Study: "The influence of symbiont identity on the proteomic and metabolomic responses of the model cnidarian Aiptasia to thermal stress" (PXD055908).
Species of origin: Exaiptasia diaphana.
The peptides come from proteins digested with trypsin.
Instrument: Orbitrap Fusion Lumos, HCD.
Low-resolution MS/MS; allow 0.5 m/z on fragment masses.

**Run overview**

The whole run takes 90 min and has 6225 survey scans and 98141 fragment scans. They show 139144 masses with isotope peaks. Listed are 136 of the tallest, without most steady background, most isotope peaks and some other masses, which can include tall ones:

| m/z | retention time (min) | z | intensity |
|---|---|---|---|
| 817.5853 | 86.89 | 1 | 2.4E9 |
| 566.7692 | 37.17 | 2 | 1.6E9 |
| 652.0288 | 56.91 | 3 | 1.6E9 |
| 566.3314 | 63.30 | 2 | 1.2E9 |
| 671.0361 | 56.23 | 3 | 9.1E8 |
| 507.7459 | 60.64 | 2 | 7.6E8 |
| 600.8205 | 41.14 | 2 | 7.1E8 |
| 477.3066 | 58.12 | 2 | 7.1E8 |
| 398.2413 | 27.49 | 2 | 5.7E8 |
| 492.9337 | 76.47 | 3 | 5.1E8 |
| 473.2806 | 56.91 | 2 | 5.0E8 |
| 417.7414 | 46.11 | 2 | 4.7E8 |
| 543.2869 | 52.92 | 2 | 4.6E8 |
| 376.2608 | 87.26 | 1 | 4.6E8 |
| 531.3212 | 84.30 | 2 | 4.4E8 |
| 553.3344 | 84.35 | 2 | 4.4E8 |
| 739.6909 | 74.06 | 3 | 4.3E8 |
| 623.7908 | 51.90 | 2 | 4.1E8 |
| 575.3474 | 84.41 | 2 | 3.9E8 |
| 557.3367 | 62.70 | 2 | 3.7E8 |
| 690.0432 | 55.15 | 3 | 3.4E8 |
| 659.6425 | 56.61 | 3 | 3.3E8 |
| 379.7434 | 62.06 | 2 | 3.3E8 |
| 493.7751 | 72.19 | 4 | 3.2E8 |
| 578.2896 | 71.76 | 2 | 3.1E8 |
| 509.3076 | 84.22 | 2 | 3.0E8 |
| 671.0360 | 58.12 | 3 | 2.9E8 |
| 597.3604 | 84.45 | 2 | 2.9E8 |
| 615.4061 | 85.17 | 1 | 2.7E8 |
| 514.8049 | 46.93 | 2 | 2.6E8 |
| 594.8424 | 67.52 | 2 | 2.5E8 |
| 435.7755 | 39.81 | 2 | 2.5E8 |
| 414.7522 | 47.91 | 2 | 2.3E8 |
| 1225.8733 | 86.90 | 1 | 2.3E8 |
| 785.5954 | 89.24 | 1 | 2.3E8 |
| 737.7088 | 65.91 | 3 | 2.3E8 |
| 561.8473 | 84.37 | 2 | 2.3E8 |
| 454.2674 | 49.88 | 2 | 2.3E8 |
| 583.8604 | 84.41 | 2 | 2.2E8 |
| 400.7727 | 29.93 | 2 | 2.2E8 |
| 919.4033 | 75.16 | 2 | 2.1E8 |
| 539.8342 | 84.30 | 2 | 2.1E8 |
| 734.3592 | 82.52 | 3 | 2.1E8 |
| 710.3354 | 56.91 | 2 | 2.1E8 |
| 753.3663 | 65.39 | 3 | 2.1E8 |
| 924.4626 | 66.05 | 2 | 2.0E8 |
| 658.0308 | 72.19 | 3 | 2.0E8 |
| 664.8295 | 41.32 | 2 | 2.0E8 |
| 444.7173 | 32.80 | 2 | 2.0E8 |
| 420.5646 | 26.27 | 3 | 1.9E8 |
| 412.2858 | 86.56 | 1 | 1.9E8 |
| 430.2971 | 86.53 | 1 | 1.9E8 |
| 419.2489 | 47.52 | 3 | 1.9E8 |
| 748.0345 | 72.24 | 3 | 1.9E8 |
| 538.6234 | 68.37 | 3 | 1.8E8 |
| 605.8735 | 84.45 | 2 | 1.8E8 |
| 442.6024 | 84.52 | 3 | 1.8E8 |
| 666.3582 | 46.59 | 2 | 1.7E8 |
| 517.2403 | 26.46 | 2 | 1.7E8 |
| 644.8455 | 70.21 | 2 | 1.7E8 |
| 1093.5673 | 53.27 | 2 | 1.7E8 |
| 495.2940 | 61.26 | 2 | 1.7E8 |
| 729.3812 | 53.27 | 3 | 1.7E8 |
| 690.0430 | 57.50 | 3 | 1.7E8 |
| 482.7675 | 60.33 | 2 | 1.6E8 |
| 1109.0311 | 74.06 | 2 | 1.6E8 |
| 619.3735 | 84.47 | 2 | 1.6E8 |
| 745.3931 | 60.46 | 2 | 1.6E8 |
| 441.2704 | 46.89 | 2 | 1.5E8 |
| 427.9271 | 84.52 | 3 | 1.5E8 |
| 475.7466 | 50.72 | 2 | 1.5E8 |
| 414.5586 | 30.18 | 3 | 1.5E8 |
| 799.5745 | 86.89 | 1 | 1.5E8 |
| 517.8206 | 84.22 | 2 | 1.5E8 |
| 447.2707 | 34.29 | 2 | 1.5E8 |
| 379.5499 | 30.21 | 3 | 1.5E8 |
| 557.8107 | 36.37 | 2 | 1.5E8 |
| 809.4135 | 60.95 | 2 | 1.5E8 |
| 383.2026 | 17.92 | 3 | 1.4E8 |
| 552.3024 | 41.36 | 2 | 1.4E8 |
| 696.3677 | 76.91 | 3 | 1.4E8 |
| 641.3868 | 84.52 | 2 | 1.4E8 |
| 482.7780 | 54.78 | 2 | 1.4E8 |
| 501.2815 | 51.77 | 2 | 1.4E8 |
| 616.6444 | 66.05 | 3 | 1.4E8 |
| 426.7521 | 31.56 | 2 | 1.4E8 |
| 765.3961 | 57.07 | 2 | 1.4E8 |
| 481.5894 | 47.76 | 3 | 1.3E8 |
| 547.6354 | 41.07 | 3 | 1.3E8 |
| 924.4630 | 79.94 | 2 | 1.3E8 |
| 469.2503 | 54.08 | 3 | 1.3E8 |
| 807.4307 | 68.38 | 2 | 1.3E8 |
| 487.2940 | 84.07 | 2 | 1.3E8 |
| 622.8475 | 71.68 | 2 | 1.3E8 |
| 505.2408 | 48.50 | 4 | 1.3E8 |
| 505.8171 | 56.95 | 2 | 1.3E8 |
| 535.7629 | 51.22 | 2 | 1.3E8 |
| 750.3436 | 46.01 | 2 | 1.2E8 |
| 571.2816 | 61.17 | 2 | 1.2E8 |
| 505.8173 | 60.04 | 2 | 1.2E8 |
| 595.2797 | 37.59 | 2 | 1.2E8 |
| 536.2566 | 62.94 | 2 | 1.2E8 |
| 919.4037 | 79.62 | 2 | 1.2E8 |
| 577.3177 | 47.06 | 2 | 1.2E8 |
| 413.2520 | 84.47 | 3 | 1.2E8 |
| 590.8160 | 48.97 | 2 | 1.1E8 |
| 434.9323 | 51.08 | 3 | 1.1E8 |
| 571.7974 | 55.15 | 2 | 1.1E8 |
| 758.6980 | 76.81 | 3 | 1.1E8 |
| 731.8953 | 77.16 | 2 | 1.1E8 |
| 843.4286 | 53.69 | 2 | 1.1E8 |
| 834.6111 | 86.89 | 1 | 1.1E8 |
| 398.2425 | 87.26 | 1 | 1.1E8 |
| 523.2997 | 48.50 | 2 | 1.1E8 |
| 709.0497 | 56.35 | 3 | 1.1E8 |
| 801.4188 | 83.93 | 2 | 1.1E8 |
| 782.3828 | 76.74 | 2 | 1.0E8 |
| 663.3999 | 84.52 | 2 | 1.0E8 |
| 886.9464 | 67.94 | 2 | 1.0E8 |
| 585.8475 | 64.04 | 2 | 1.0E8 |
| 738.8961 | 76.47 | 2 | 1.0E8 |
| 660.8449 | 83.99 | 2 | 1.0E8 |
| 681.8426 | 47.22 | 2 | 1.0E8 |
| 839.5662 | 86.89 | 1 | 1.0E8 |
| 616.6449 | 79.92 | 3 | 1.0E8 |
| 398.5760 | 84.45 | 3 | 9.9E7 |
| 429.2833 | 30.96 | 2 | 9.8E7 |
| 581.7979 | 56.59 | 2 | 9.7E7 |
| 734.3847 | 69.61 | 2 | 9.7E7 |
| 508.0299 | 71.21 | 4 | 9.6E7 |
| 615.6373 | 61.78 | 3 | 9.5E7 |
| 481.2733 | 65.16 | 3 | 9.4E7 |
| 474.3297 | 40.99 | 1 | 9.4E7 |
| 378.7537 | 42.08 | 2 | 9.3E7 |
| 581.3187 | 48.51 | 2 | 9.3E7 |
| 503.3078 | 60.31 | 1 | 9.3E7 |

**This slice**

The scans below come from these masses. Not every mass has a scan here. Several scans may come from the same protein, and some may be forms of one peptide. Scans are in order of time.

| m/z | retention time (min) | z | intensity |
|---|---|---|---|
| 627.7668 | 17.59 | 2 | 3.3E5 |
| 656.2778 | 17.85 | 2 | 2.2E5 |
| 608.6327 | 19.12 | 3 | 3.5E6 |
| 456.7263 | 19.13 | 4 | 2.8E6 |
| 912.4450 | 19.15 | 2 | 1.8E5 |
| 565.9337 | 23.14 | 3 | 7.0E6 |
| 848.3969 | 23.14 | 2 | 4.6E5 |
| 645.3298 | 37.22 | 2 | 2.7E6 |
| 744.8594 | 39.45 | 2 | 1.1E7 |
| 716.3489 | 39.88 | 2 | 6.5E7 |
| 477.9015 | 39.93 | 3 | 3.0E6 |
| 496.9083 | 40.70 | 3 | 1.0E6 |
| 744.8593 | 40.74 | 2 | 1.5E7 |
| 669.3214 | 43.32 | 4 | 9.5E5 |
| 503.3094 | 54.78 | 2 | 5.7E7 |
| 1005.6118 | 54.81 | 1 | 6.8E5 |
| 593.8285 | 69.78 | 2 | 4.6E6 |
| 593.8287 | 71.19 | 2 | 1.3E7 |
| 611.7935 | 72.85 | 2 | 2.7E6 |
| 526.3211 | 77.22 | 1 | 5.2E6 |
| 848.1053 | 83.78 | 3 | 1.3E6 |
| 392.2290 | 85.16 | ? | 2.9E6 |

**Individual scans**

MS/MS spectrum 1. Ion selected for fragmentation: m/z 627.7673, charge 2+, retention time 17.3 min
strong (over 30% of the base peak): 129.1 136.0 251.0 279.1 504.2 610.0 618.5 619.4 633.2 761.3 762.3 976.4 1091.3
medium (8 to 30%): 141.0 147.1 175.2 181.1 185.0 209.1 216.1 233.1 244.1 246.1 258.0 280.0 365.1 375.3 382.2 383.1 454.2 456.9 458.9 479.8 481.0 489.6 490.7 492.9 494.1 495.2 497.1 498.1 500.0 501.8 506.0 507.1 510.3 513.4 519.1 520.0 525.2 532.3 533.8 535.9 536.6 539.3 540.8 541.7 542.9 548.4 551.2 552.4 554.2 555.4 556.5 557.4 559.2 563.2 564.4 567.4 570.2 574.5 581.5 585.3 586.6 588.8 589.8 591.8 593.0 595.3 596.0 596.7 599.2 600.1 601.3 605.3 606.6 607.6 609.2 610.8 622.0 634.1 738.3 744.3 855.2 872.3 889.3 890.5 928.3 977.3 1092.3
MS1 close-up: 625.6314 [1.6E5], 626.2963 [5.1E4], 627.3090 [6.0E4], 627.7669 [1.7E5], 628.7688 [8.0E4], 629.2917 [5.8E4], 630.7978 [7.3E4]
Annotation: {"y1 +R": 175.2, "y2 +A": 246.1, "y3 +E": 375.3, "y4 +E": 504.2, "y5 +E": 633.2, "y6 +Q": 761.3, "y7 +Q": 889.3, "y8 +S": 976.4, "y9 +D": 1091.3, "b2 +YD": 279.1, "b4 +SQ": 494.1, "a2": 251.0, "prec-18^2": 618.5, "y5 iso1": 634.1, "y6 iso1": 762.3, "y8 iso1": 977.3, "y9 iso1": 1092.3}
Leading candidate: YDSQQEEEAR, high, 99%

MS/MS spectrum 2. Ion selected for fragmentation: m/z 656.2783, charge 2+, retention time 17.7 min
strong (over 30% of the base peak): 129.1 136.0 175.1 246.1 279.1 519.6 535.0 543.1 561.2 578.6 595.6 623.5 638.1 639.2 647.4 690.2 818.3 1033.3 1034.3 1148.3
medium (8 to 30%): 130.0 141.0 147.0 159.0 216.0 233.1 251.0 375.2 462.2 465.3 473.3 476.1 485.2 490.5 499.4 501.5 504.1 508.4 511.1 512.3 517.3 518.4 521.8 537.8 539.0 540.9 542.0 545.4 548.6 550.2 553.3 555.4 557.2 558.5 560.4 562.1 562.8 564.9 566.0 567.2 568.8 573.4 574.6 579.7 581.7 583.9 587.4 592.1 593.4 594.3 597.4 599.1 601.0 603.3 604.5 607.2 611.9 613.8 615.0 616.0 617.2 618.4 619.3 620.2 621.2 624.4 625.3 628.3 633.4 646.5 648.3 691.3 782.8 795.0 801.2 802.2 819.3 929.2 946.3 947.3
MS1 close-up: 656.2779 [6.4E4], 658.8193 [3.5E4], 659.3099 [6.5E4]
Relative to scan 1, this peptide measures about 57.02 Da heavier. Recurring here: scan 1's b2, y1, y2 and y3. Moved by the same mass: scan 1's y4 to 561.2, y5 to 690.2, y6 to 818.3, y7 to 946.3, y8 to 1033.3.
Annotation: {"y1 +R": 175.1, "y2 +A": 246.1, "y3 +E": 375.2, "y4 +E[+57.0215]": 561.2, "y5 +E": 690.2, "y6 +Q": 818.3, "y7 +Q": 946.3, "y8 +S": 1033.3, "y8^2": 517.3, "y9 +D": 1148.3, "b2 +YD": 279.1, "y4-18": 543.1, "y6-17": 801.2, "b4-18": 476.1, "a2": 251.0, "prec-18^2": 647.4, "y5 iso1": 691.3, "y6 iso1": 819.3, "y8 iso1": 1034.3}
Leading candidate: YDSQQEE[+57.0215]EAR, low, 60%; alternatively YDSQQE[+57.0215]EEAR, very low, 10%; alternatively YDSQQEEE[+57.0215]AR, very low, 5%
Same sequence; the site is what is uncertain.

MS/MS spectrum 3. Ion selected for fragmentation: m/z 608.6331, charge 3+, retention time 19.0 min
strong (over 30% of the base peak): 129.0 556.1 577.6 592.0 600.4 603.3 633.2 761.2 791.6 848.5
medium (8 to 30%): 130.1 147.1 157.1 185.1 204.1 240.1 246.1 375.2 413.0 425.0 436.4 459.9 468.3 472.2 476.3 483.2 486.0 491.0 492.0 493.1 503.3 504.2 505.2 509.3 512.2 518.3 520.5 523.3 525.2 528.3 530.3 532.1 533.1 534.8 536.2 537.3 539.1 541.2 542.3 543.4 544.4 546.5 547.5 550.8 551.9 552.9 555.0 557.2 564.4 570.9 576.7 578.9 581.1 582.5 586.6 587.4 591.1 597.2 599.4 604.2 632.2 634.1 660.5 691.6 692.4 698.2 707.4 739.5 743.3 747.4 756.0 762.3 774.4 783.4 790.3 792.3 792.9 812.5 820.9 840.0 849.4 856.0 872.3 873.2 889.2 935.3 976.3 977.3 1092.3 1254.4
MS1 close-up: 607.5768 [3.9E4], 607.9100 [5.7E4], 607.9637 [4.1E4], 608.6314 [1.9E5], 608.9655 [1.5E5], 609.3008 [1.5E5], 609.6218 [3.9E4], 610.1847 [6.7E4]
Compared with scan 1, this peptide measures about 569.36 Da heavier. The peaks in common include that scan's y2, y3, y4, y5, y6, y7 and y8.
Annotation: {"y2 +AR": 246.1, "y3 +E": 375.2, "y4 +E": 504.2, "y5 +E": 633.2, "y6 +Q": 761.2, "y7 +Q": 889.2, "y8 +S": 976.3, "y10 +YD": 1254.4, "y13^2 +AEK": 791.6, "y14^2 +L": 848.5, "b8": 935.3, "b8^2": 468.3, "y1-18 or b3^2": 157.1, "y5 iso1": 634.1, "y6 iso1": 762.3, "y8 iso1": 977.3}
Leading candidate: KLAEKYDSQQEEEAR, high, 99%

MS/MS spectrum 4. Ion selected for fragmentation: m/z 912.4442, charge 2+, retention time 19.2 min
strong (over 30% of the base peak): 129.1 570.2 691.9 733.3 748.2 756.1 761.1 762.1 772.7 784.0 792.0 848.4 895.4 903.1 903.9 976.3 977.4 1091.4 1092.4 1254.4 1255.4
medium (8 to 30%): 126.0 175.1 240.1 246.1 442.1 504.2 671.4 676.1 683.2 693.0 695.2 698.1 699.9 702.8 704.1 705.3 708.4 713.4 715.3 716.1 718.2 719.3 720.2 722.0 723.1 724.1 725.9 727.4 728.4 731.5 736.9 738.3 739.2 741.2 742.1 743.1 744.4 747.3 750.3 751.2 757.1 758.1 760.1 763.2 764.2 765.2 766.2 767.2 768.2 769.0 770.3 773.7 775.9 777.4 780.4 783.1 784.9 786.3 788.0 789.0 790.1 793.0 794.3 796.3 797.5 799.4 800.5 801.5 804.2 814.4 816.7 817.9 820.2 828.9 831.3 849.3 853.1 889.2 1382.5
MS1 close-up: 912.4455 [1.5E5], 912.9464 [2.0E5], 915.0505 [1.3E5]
Same neutral mass as scan 3, at another charge and at about the same time. Shared peaks include that scan's y2, y4, y6, y7, y8, y10 and y13^2.
Annotation: {"y1 +R": 175.1, "y2 +A": 246.1, "y4 +EE": 504.2, "y6 +QE": 761.1, "y7 +Q": 889.2, "y8 +S": 976.3, "y9 +D": 1091.4, "y10 +Y": 1254.4, "y11 +K": 1382.5, "y11^2": 691.9, "y12^2 +E": 756.1, "y13^2 +A": 792.0, "b4": 442.1, "b5 +K": 570.2, "b6 +Y": 733.3, "b6-18": 715.3, "b7-17": 831.3, "b7 or y14^2": 848.4, "prec-18^2": 903.1, "y8 iso1": 977.4, "y9 iso1": 1092.4, "y10 iso1": 1255.4}
Leading candidate: KLAEKYDSQQEEEAR, high, 99%

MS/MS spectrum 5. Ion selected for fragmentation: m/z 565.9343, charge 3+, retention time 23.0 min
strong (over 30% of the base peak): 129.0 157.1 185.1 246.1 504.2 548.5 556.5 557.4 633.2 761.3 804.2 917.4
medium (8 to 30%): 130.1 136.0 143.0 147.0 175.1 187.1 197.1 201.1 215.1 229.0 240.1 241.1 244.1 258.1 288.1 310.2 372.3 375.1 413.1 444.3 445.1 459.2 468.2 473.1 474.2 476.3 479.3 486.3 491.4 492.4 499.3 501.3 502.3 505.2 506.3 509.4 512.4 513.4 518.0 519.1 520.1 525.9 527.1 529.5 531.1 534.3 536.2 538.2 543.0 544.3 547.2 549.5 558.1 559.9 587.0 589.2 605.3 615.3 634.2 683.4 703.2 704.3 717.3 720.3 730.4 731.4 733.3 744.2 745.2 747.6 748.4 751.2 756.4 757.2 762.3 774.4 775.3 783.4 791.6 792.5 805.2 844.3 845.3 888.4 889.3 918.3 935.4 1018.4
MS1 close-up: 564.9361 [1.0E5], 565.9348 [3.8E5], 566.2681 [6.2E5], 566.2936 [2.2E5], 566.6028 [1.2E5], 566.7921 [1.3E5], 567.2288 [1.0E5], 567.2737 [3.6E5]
Against scan 4, the neutral mass is about 128.09 Da lighter. Recurring here: scan 4's y1, y2, y4, y6 and y12^2. Shifted by that mass: that scan's b6 to 605.3 (b5 here).
Annotation: {"y1 +R": 175.1, "y2 +A": 246.1, "y3 +E": 375.1, "y4 +E": 504.2, "y5 +E": 633.2, "y6 +Q": 761.3, "y12^2": 756.4, "b2 +LA": 185.1, "b5 +EKY": 605.3, "b6 +D": 720.3, "b8 +SQ": 935.4, "b8^2": 468.2, "y2-17": 229.0, "b6-17": 703.2, "b8-18": 917.4, "a2 or y1-18": 157.1, "imm. Y": 136.0, "y4 iso1": 505.2, "y5 iso1": 634.2, "y6 iso1": 762.3, "b8-18 iso1": 918.3}
Leading candidate: LAEKYDSQQEEEAR, high, 99%

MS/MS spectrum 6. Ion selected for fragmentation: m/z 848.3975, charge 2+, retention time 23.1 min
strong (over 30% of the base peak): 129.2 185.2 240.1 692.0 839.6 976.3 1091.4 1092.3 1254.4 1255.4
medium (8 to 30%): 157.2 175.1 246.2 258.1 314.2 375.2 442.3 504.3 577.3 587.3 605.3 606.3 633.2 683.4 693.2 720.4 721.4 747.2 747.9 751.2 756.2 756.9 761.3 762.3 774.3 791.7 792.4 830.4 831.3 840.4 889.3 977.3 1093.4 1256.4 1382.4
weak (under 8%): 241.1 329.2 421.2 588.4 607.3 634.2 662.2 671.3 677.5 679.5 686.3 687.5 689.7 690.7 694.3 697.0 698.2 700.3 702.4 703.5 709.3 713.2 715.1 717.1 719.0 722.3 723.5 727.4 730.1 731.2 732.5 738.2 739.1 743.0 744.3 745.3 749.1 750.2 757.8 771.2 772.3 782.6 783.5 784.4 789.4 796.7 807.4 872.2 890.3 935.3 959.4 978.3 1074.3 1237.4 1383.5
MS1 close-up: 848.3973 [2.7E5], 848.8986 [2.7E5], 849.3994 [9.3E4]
Same neutral mass as scan 5, at another charge and at about the same time. The peaks in common include scan 5's b8, y1, y2, y3, y4, y5, y6 and y12^2.
Annotation: {"y1 +R": 175.1, "y2 +A": 246.2, "y3 +E": 375.2, "y4 +E": 504.3, "y5 +E": 633.2, "y6 +Q": 761.3, "y7 +Q": 889.3, "y8 +S": 976.3, "y9 +D": 1091.4, "y10 +Y": 1254.4, "y11 +K": 1382.4, "y11^2": 692.0, "y12^2 +E": 756.2, "y13^2 +A": 791.7, "b2 +LA": 185.2, "b3 +E": 314.2, "b4 +K": 442.3, "b5 +Y": 605.3, "b6 +D": 720.4, "b7 +S": 807.4, "b8 +Q": 935.3, "y6-17": 744.3, "y7-17": 872.2, "y8-17": 959.4, "y9-17": 1074.3, "y10-17": 1237.4, "b5-18": 587.3, "b6-18": 702.4, "b7-18": 789.4, "a5": 577.3, "a2 or y1-18": 157.2, "prec-18^2": 839.6, "b5 iso1": 606.3, "y5 iso1": 634.2, "b6 iso1": 721.4, "y6 iso1": 762.3, "y7 iso1": 890.3, "y8 iso1": 977.3, "y9 iso1": 1092.3, "y10 iso1": 1255.4, "y11 iso1": 1383.5}
Leading candidate: LAEKYDSQQEEEAR, high, 99%

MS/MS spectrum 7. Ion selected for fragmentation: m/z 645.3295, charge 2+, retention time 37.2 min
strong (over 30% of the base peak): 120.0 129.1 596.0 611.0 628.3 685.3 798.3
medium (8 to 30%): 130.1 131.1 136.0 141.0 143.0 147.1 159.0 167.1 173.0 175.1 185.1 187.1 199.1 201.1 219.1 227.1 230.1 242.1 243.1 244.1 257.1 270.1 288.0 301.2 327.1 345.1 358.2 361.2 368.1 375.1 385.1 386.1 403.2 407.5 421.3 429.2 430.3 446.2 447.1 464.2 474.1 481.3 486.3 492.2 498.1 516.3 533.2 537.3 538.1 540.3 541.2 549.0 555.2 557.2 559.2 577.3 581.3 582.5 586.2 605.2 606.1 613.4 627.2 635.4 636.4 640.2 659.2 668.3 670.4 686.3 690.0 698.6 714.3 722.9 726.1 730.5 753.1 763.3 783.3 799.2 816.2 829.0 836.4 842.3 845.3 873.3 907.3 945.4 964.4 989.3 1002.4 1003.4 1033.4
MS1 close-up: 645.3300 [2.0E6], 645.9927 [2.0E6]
Annotation: {"y1 +K": 147.1, "y3 +PG": 301.2, "y4 +G": 358.2, "y5 +A": 429.2, "y6 +Q": 557.2, "y7 +A": 628.3, "y8 +G": 685.3, "y9 +I": 798.3, "y10 +F": 945.4, "y11 +G": 1002.4, "b2 +AS": 159.0, "b3 +E": 288.0, "b4 +G": 345.1, "b5 +F": 492.2, "b6 +I": 605.2, "b11": 989.3, "y1-18": 129.1, "y2-17": 187.1, "y8-17": 668.3, "b2-18": 141.0, "b3-18": 270.1, "b4-18": 327.1, "b5-18": 474.1, "a5": 464.2, "a6": 577.3, "prec-18^2": 636.4, "imm. F": 120.0, "b6 iso1": 606.1, "y8 iso1": 686.3, "y9 iso1": 799.2, "y11 iso1": 1003.4}
Leading candidate: ASEGFIGAQAGPGK, high, 99%

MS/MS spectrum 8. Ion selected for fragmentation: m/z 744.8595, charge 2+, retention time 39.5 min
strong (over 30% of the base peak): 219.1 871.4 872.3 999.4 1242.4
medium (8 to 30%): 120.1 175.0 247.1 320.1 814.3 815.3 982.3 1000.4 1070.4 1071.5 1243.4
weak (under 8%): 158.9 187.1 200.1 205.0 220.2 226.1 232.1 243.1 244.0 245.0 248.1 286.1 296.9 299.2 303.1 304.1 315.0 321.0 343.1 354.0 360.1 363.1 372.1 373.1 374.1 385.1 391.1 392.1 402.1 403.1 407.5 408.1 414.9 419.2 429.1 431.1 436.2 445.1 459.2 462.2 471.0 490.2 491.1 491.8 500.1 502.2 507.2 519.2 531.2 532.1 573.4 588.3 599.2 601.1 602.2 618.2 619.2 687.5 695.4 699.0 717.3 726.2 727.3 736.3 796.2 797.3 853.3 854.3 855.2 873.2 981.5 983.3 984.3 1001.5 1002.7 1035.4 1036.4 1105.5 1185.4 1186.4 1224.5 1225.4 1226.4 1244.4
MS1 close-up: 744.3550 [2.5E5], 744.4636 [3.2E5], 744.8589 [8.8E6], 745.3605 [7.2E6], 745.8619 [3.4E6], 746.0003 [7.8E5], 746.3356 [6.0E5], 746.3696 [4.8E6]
Annotation: {"y1 +R": 175.0, "y2 +Q": 303.1, "y3 +V": 402.1, "y4 +E": 531.2, "y5 +E[+57.0215]": 717.3, "y6 +P": 814.3, "y7 +G": 871.4, "y7^2": 436.2, "y8 +Q": 999.4, "y9 +A": 1070.4, "y10 +D": 1185.4, "y11 +G": 1242.4, "y12^2 +F": 695.4, "b2 +VF": 247.1, "b3 +G": 304.1, "b4 +D": 419.2, "b5 +A": 490.2, "b6 +Q": 618.2, "b11": 1186.4, "y6-17": 797.3, "y7-18": 853.3, "y7-17": 854.3, "y8-18": 981.5, "y8-17": 982.3, "y11-17": 1225.4, "b6-17": 601.1, "a2": 219.1, "a4": 391.1, "imm. F": 120.1, "y3 iso1": 403.1, "y4 iso1": 532.1, "b6 iso1": 619.2, "y6 iso1": 815.3, "y7-17 iso1": 855.2, "y7 iso1": 872.3, "y8-17 iso1": 983.3, "y8 iso1": 1000.4, "y9 iso1": 1071.5, "y11-17 iso1": 1226.4, "y11 iso1": 1243.4}
Leading candidate: VFGDAQGPE[+57.0215]EVQR, very low, 35%; alternatively VFGDAQGPEE[+57.0215]VQR, very low, 35%
Same sequence; the site is what is uncertain.

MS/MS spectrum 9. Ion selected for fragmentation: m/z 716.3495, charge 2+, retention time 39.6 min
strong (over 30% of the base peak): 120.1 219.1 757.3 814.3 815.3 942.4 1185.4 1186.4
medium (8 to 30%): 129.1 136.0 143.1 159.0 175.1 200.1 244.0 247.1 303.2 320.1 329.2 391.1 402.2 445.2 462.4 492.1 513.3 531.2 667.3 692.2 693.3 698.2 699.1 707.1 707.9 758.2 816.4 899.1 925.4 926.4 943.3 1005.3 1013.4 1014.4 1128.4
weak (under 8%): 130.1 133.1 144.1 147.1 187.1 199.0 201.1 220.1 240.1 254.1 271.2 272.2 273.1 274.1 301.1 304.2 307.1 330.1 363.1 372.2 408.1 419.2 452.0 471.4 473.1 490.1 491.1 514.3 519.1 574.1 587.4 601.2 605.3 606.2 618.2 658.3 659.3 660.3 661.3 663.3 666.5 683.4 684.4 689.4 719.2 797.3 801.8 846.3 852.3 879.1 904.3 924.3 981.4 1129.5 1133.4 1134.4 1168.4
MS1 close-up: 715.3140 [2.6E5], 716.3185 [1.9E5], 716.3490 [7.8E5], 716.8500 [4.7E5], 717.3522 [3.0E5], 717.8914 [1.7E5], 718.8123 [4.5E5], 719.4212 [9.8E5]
Annotation: {"y1 +R": 175.1, "y2 +Q": 303.2, "y3 +V": 402.2, "y4 +E": 531.2, "y5 +E": 660.3, "y6 +P": 757.3, "y7 +G": 814.3, "y8 +Q": 942.4, "y9 +A": 1013.4, "y10 +D": 1128.4, "y11 +G": 1185.4, "b2 +VF": 247.1, "b4 +GD": 419.2, "b5 +A": 490.1, "b6 +Q": 618.2, "b11": 1129.5, "y7-17": 797.3, "y8-18": 924.3, "y8-17": 925.4, "y11-17": 1168.4, "b6-17": 601.2, "a2": 219.1, "a4": 391.1, "prec-18^2": 707.1, "imm. F": 120.1, "y6 iso1": 758.2, "y7 iso1": 815.3, "y8-17 iso1": 926.4, "y8 iso1": 943.3, "y9 iso1": 1014.4, "y11 iso1": 1186.4}
Leading candidate: VFGDAQGPEEVQR, high, 99%

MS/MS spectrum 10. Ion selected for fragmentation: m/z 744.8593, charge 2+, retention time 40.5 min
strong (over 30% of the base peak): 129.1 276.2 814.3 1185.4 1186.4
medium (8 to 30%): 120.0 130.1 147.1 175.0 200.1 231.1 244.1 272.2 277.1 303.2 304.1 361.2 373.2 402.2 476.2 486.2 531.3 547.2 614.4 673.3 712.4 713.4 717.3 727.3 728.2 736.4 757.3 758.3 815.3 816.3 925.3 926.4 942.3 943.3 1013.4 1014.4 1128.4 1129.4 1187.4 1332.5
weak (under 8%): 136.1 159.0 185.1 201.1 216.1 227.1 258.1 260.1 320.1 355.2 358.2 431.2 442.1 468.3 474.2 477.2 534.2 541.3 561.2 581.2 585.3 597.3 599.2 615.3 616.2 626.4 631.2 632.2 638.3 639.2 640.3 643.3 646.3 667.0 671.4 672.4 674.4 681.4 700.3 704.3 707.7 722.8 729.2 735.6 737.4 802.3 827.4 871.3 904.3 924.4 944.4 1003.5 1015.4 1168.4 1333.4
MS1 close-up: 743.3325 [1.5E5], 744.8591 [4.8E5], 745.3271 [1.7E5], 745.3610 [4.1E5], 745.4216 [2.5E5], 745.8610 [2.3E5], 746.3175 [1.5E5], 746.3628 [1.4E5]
Relative to scan 9, this peptide measures about 57.02 Da heavier. Shared peaks include scan 9's y3, y4, y6, y7, y8, y9, y10 and y11. Moved by the same mass: that scan's b2 to 304.1, b4 to 476.2, b5 to 547.2.
Annotation: {"y1 +R": 175.0, "y2 +Q": 303.2, "y3 +V": 402.2, "y4 +E": 531.3, "y6 +PE": 757.3, "y7 +G": 814.3, "y8 +Q": 942.3, "y9 +A": 1013.4, "y10 +D": 1128.4, "y11 +G": 1185.4, "y12 +F": 1332.5, "b2 +[+57.0215]-VF": 304.1, "b3 +G": 361.2, "b4 +D": 476.2, "b5 +A": 547.2, "y5-17": 643.3, "y8-18": 924.4, "a1": 129.1, "a2": 276.2, "a7": 704.3, "imm. F": 120.0, "b4 iso1": 477.2, "y6 iso1": 758.3, "y7 iso1": 815.3, "y8 iso1": 943.3, "y9 iso1": 1014.4, "y10 iso1": 1129.4, "y12 iso1": 1333.4}
Leading candidate: [+57.0215]-VFGDAQGPEEVQR, fairly high, 85%

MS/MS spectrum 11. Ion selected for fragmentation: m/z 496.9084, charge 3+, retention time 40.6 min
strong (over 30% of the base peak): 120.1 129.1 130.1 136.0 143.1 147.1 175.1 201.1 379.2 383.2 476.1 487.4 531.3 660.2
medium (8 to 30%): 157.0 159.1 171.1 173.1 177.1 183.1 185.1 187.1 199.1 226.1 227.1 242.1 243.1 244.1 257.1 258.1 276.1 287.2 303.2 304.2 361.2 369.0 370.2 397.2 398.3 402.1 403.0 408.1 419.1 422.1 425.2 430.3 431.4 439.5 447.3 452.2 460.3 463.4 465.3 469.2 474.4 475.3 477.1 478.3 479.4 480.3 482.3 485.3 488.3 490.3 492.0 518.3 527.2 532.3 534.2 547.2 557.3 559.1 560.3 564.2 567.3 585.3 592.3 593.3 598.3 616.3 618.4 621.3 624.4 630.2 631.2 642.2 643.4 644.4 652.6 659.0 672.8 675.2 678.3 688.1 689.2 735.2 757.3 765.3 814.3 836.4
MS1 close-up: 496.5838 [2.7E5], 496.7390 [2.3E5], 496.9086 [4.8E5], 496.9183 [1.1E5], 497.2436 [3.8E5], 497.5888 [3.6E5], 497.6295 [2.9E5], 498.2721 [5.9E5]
The same neutral mass as scan 10, at another charge and at about the same time. Shared peaks include scan 10's b4, b5, y1, y2, y3, y4, y6 and y7.
Annotation: {"y1 +R": 175.1, "y2 +Q": 303.2, "y3 +V": 402.1, "y4 +E": 531.3, "y5 +E": 660.2, "y6 +P": 757.3, "y6^2": 379.2, "y7 +G": 814.3, "y11^2": 593.3, "b3 +[+57.0215]-VFG": 361.2, "b4 +D": 476.1, "b5 +A": 547.2, "b6 +Q": 675.2, "a1": 129.1, "a2": 276.1, "b1 or y1-18": 157.0, "imm. F": 120.1}
Leading candidate: [+57.0215]-VFGDAQGPEEVQR, medium, 75%

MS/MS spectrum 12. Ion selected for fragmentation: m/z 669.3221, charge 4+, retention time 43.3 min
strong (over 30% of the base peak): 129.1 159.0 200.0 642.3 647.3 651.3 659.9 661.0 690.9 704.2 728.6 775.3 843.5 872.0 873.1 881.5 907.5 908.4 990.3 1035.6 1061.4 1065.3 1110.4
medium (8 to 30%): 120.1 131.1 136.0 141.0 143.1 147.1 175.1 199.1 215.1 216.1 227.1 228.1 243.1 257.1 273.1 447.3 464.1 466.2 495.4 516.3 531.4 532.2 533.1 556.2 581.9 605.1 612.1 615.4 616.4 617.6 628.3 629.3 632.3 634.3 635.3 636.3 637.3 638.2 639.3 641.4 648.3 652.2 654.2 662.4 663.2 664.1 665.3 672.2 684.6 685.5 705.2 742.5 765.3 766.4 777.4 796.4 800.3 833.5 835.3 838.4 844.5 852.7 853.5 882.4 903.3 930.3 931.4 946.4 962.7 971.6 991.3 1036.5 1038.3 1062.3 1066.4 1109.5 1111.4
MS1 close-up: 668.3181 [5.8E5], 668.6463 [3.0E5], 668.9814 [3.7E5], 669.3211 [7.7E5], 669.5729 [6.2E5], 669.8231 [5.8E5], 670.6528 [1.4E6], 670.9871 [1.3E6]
Annotation: {"y1 +R": 175.1, "y4 +HYG": 532.2, "y5 +D": 647.3, "y6 +G": 704.2, "y7 +A": 775.3, "y8 +Q": 903.3, "y9 +S": 990.3, "y10 +A": 1061.4, "y10^2": 531.4, "y16^2": 843.5, "y17^2 +G": 872.0, "y18^2 +A": 907.5, "y19^2 +Q": 971.6, "y21^2 +GA": 1035.6, "y21^3": 690.9, "y22^3 +I": 728.6, "b2 +AS": 159.0, "b6": 605.1, "b2-18": 141.0, "a5": 464.1, "a7": 634.3, "imm. F": 120.1, "imm. Y": 136.0, "y9 iso1": 991.3, "y10 iso1": 1062.3}
Leading candidate: ASEGFIGAQAGPGKDQVASQAGDHYGR, high, 99%

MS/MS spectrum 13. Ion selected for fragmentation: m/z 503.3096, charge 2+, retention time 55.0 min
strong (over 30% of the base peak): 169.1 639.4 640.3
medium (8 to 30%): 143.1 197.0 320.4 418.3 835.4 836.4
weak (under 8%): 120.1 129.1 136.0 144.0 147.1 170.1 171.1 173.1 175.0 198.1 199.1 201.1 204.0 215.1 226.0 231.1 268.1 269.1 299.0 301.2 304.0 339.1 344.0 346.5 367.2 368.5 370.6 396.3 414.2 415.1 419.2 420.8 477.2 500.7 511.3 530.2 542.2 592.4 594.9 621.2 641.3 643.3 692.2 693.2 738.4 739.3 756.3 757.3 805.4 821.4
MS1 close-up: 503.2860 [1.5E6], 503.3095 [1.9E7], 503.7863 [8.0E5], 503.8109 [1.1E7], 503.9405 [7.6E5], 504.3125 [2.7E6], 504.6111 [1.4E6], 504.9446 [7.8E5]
Annotation: {"y3 +GPK": 301.2, "y4 +L": 414.2, "y6 +PQ": 639.4, "y6^2": 320.4, "y7 +V": 738.4, "y8 +P": 835.4, "y8^2": 418.3, "b2 +GL": 171.1, "b3 +P": 268.1, "y1-18": 129.1, "a2": 143.1, "a4": 339.1, "y4 iso1": 415.1, "y6 iso1": 640.3, "y7 iso1": 739.3, "y8 iso1": 836.4}
Leading candidate: GLPVPQLGPK, high, 99%

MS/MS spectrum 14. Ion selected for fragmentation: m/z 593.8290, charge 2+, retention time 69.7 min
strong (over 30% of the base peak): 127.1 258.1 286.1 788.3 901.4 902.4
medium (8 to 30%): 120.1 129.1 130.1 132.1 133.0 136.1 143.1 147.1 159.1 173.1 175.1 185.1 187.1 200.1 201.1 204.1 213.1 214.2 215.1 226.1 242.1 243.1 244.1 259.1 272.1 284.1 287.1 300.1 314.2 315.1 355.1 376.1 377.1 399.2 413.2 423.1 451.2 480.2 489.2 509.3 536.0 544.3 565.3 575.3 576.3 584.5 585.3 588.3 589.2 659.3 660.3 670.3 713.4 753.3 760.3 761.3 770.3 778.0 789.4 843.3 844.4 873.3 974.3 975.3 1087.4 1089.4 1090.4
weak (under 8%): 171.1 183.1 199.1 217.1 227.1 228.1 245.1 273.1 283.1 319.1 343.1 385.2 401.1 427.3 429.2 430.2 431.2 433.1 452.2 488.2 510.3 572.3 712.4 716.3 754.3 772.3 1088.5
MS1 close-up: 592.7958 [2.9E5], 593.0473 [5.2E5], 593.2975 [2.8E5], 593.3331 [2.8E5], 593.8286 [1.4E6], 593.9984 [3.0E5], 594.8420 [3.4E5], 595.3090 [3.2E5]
Annotation: {"y1 +K": 147.1, "y2 +D[+57.0215]": 319.1, "y3 +G": 376.1, "y4 +L": 489.2, "y5 +V": 588.3, "y6 +A": 659.3, "y7 +E": 788.3, "y8 +I": 901.4, "y8^2": 451.2, "y9 +W": 1087.4, "y9^2": 544.3, "b2 +VW": 286.1, "b3 +I": 399.2, "y1-18": 129.1, "a2": 258.1, "imm. W": 159.1, "y5 iso1": 589.2, "y6 iso1": 660.3, "y7 iso1": 789.4, "y8 iso1": 902.4, "y9 iso1": 1088.5}
Leading candidate: VWIEAVLGD[+57.0215]K, medium, 75%

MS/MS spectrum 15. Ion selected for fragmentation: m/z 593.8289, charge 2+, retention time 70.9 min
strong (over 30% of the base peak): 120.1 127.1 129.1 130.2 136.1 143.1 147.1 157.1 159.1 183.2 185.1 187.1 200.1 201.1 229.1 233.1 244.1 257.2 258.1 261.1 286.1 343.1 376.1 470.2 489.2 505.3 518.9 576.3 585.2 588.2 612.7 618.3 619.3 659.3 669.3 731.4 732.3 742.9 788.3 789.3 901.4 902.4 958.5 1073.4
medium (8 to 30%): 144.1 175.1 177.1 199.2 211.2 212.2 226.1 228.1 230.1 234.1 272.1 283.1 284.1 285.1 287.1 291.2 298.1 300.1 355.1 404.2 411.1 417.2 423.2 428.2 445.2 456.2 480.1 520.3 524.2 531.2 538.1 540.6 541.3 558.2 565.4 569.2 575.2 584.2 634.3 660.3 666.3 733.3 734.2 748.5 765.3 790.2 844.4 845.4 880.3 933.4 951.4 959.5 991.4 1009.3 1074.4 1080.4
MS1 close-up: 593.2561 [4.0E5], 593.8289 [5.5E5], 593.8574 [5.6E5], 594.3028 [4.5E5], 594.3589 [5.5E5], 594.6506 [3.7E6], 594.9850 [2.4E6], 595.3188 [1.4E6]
Annotation: {"y1 +K": 147.1, "y3 +GD[+57.0215]": 376.1, "y4 +L": 489.2, "y5 +V": 588.2, "y6 +A": 659.3, "y7 +E": 788.3, "y8 +I": 901.4, "b2 +VW": 286.1, "a2": 258.1, "imm. W": 159.1, "y6 iso1": 660.3, "y7 iso1": 789.3, "y8 iso1": 902.4}
Leading candidate: VWIEAVLGD[+57.0215]K, very low, 35%

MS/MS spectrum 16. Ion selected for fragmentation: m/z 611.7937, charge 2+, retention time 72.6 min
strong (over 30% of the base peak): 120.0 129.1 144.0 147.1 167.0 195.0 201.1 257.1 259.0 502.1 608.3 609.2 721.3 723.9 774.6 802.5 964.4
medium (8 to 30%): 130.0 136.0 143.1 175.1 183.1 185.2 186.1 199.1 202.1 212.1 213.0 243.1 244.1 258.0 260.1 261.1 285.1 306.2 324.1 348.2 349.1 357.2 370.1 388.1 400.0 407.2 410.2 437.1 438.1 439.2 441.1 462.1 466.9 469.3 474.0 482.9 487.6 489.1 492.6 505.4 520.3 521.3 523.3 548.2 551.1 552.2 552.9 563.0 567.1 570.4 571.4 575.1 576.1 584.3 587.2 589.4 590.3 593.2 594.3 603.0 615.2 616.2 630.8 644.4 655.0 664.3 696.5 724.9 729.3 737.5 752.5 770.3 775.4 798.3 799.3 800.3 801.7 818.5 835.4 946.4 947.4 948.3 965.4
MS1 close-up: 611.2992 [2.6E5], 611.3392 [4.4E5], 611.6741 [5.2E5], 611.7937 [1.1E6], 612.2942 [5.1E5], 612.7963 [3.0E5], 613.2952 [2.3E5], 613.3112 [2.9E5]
Annotation: {"y1 +K": 147.1, "y2 +L": 260.1, "y3 +F": 407.2, "y4 +N": 521.3, "y5 +S": 608.3, "y6 +I": 721.3, "y7 +N": 835.4, "y8 +E": 964.4, "b2 +[-17.0265]-QM[+15.9949]": 259.0, "b3 +E": 388.1, "b4 +N": 502.1, "b5 +I": 615.2, "y1-18": 129.1, "y2-17": 243.1, "y5-18": 590.3, "b3-18": 370.1, "b7-18": 798.3, "imm. F": 120.0, "y5 iso1": 609.2, "y8 iso1": 965.4}
Leading candidate: [-17.0265]-QM[+15.9949]ENISNFLK, high, 99%

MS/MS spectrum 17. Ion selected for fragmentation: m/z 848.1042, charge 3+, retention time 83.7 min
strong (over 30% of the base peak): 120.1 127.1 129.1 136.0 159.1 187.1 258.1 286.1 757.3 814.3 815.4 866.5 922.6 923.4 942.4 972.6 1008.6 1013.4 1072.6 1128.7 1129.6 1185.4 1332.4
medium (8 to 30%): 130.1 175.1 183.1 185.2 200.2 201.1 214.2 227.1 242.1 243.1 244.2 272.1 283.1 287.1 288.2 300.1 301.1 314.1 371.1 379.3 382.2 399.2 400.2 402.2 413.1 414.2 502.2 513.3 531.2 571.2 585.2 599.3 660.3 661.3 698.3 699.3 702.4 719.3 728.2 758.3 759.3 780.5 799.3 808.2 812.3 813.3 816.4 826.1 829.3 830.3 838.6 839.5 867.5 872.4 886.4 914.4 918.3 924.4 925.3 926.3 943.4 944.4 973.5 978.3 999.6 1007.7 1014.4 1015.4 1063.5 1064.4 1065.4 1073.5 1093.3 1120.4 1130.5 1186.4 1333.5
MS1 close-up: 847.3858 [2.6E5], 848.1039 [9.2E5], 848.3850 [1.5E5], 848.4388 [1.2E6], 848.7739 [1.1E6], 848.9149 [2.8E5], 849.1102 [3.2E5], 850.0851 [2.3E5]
Against scan 10, this peptide measures about 1053.59 Da heavier. Shared peaks include that scan's y3, y4, y6, y7, y8, y9, y11 and y12.
Annotation: {"y1 +R": 175.1, "y3 +VQ": 402.2, "y4 +E": 531.2, "y5 +E": 660.3, "y6 +P": 757.3, "y6^2": 379.3, "y7 +G": 814.3, "y8 +Q": 942.4, "y9 +A": 1013.4, "y11 +GD": 1185.4, "y12 +F": 1332.4, "y14^2 +KV": 780.5, "y16^2 +GD": 866.5, "y17^2 +L": 923.4, "y18^2 +V": 972.6, "y20^2 +EA": 1072.6, "b2 +VW": 286.1, "b3 +I": 399.2, "b5 +EA": 599.3, "b6 +V": 698.3, "y8-17": 925.3, "a2": 258.1, "a3": 371.1, "y10 or y21^2": 1128.7, "imm. F": 120.1, "imm. W": 159.1, "y6 iso1": 758.3, "y7 iso1": 815.4, "y8-17 iso1": 926.3, "y8 iso1": 943.4, "y9 iso1": 1014.4, "y11 iso1": 1186.4, "y12 iso1": 1333.5}
Leading candidate: VWIEAVLGDKVFGDAQGPEEVQR, high, 99%

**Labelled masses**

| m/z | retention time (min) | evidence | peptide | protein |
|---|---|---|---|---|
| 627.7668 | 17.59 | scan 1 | YDSQQEEEAR | Calponin-homology (CH) domain-containing protein (A0A913YDV9) |
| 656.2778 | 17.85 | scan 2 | YDSQQEE[+57.0215]EAR (uncertain) | Calponin-homology (CH) domain-containing protein (A0A913YDV9), if the peptide is right |
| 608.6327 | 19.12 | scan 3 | KLAEKYDSQQEEEAR | Calponin-homology (CH) domain-containing protein (A0A913YDV9) |
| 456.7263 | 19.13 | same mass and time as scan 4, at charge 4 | KLAEKYDSQQEEEAR | Calponin-homology (CH) domain-containing protein (A0A913YDV9) |
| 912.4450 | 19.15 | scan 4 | KLAEKYDSQQEEEAR | Calponin-homology (CH) domain-containing protein (A0A913YDV9) |
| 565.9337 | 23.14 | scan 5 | LAEKYDSQQEEEAR | Calponin-homology (CH) domain-containing protein (A0A913YDV9) |
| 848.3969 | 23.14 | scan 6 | LAEKYDSQQEEEAR | Calponin-homology (CH) domain-containing protein (A0A913YDV9) |
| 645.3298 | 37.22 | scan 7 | ASEGFIGAQAGPGK | Calponin-homology (CH) domain-containing protein (A0A913YDV9) |
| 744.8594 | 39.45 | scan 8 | VFGDAQGPE[+57.0215]EVQR (only a guess) | Calponin-homology (CH) domain-containing protein (A0A913YDV9), if the peptide is right |
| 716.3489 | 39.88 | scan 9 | VFGDAQGPEEVQR | Calponin-homology (CH) domain-containing protein (A0A913YDV9) |
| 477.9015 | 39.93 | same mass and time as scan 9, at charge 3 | VFGDAQGPEEVQR | Calponin-homology (CH) domain-containing protein (A0A913YDV9) |
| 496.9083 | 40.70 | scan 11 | [+57.0215]-VFGDAQGPEEVQR (uncertain) | Calponin-homology (CH) domain-containing protein (A0A913YDV9), if the peptide is right |
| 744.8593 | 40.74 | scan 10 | [+57.0215]-VFGDAQGPEEVQR | Calponin-homology (CH) domain-containing protein (A0A913YDV9) |
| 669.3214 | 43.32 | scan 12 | ASEGFIGAQAGPGKDQVASQAGDHYGR | Calponin-homology (CH) domain-containing protein (A0A913YDV9) |
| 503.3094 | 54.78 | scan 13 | GLPVPQLGPK | Calponin-homology (CH) domain-containing protein (A0A913YDV9) |
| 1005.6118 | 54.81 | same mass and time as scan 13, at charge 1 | GLPVPQLGPK | Calponin-homology (CH) domain-containing protein (A0A913YDV9) |
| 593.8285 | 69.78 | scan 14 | VWIEAVLGD[+57.0215]K (uncertain) | Calponin-homology (CH) domain-containing protein (A0A913YDV9), if the peptide is right |
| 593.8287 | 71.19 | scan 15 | VWIEAVLGD[+57.0215]K (only a guess) | Calponin-homology (CH) domain-containing protein (A0A913YDV9), if the peptide is right |
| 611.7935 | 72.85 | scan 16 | [-17.0265]-QM[+15.9949]ENISNFLK | Calponin-homology (CH) domain-containing protein (A0A913YDV9) |
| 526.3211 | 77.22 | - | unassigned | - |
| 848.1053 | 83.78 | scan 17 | VWIEAVLGDKVFGDAQGPEEVQR | Calponin-homology (CH) domain-containing protein (A0A913YDV9) |
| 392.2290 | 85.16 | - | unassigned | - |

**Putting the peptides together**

- Scans 1, 3, 4, 5, 6, 7, 9, 10, 12, 13, 16 and 17: 9 peptides of Calponin-homology (CH) domain-containing protein (A0A913YDV9). These scans cover residues 17-54, 84-93, 135-144 and 160-186 of its 195 residues. Scans 2, 8, 11, 14 and 15 may belong here too.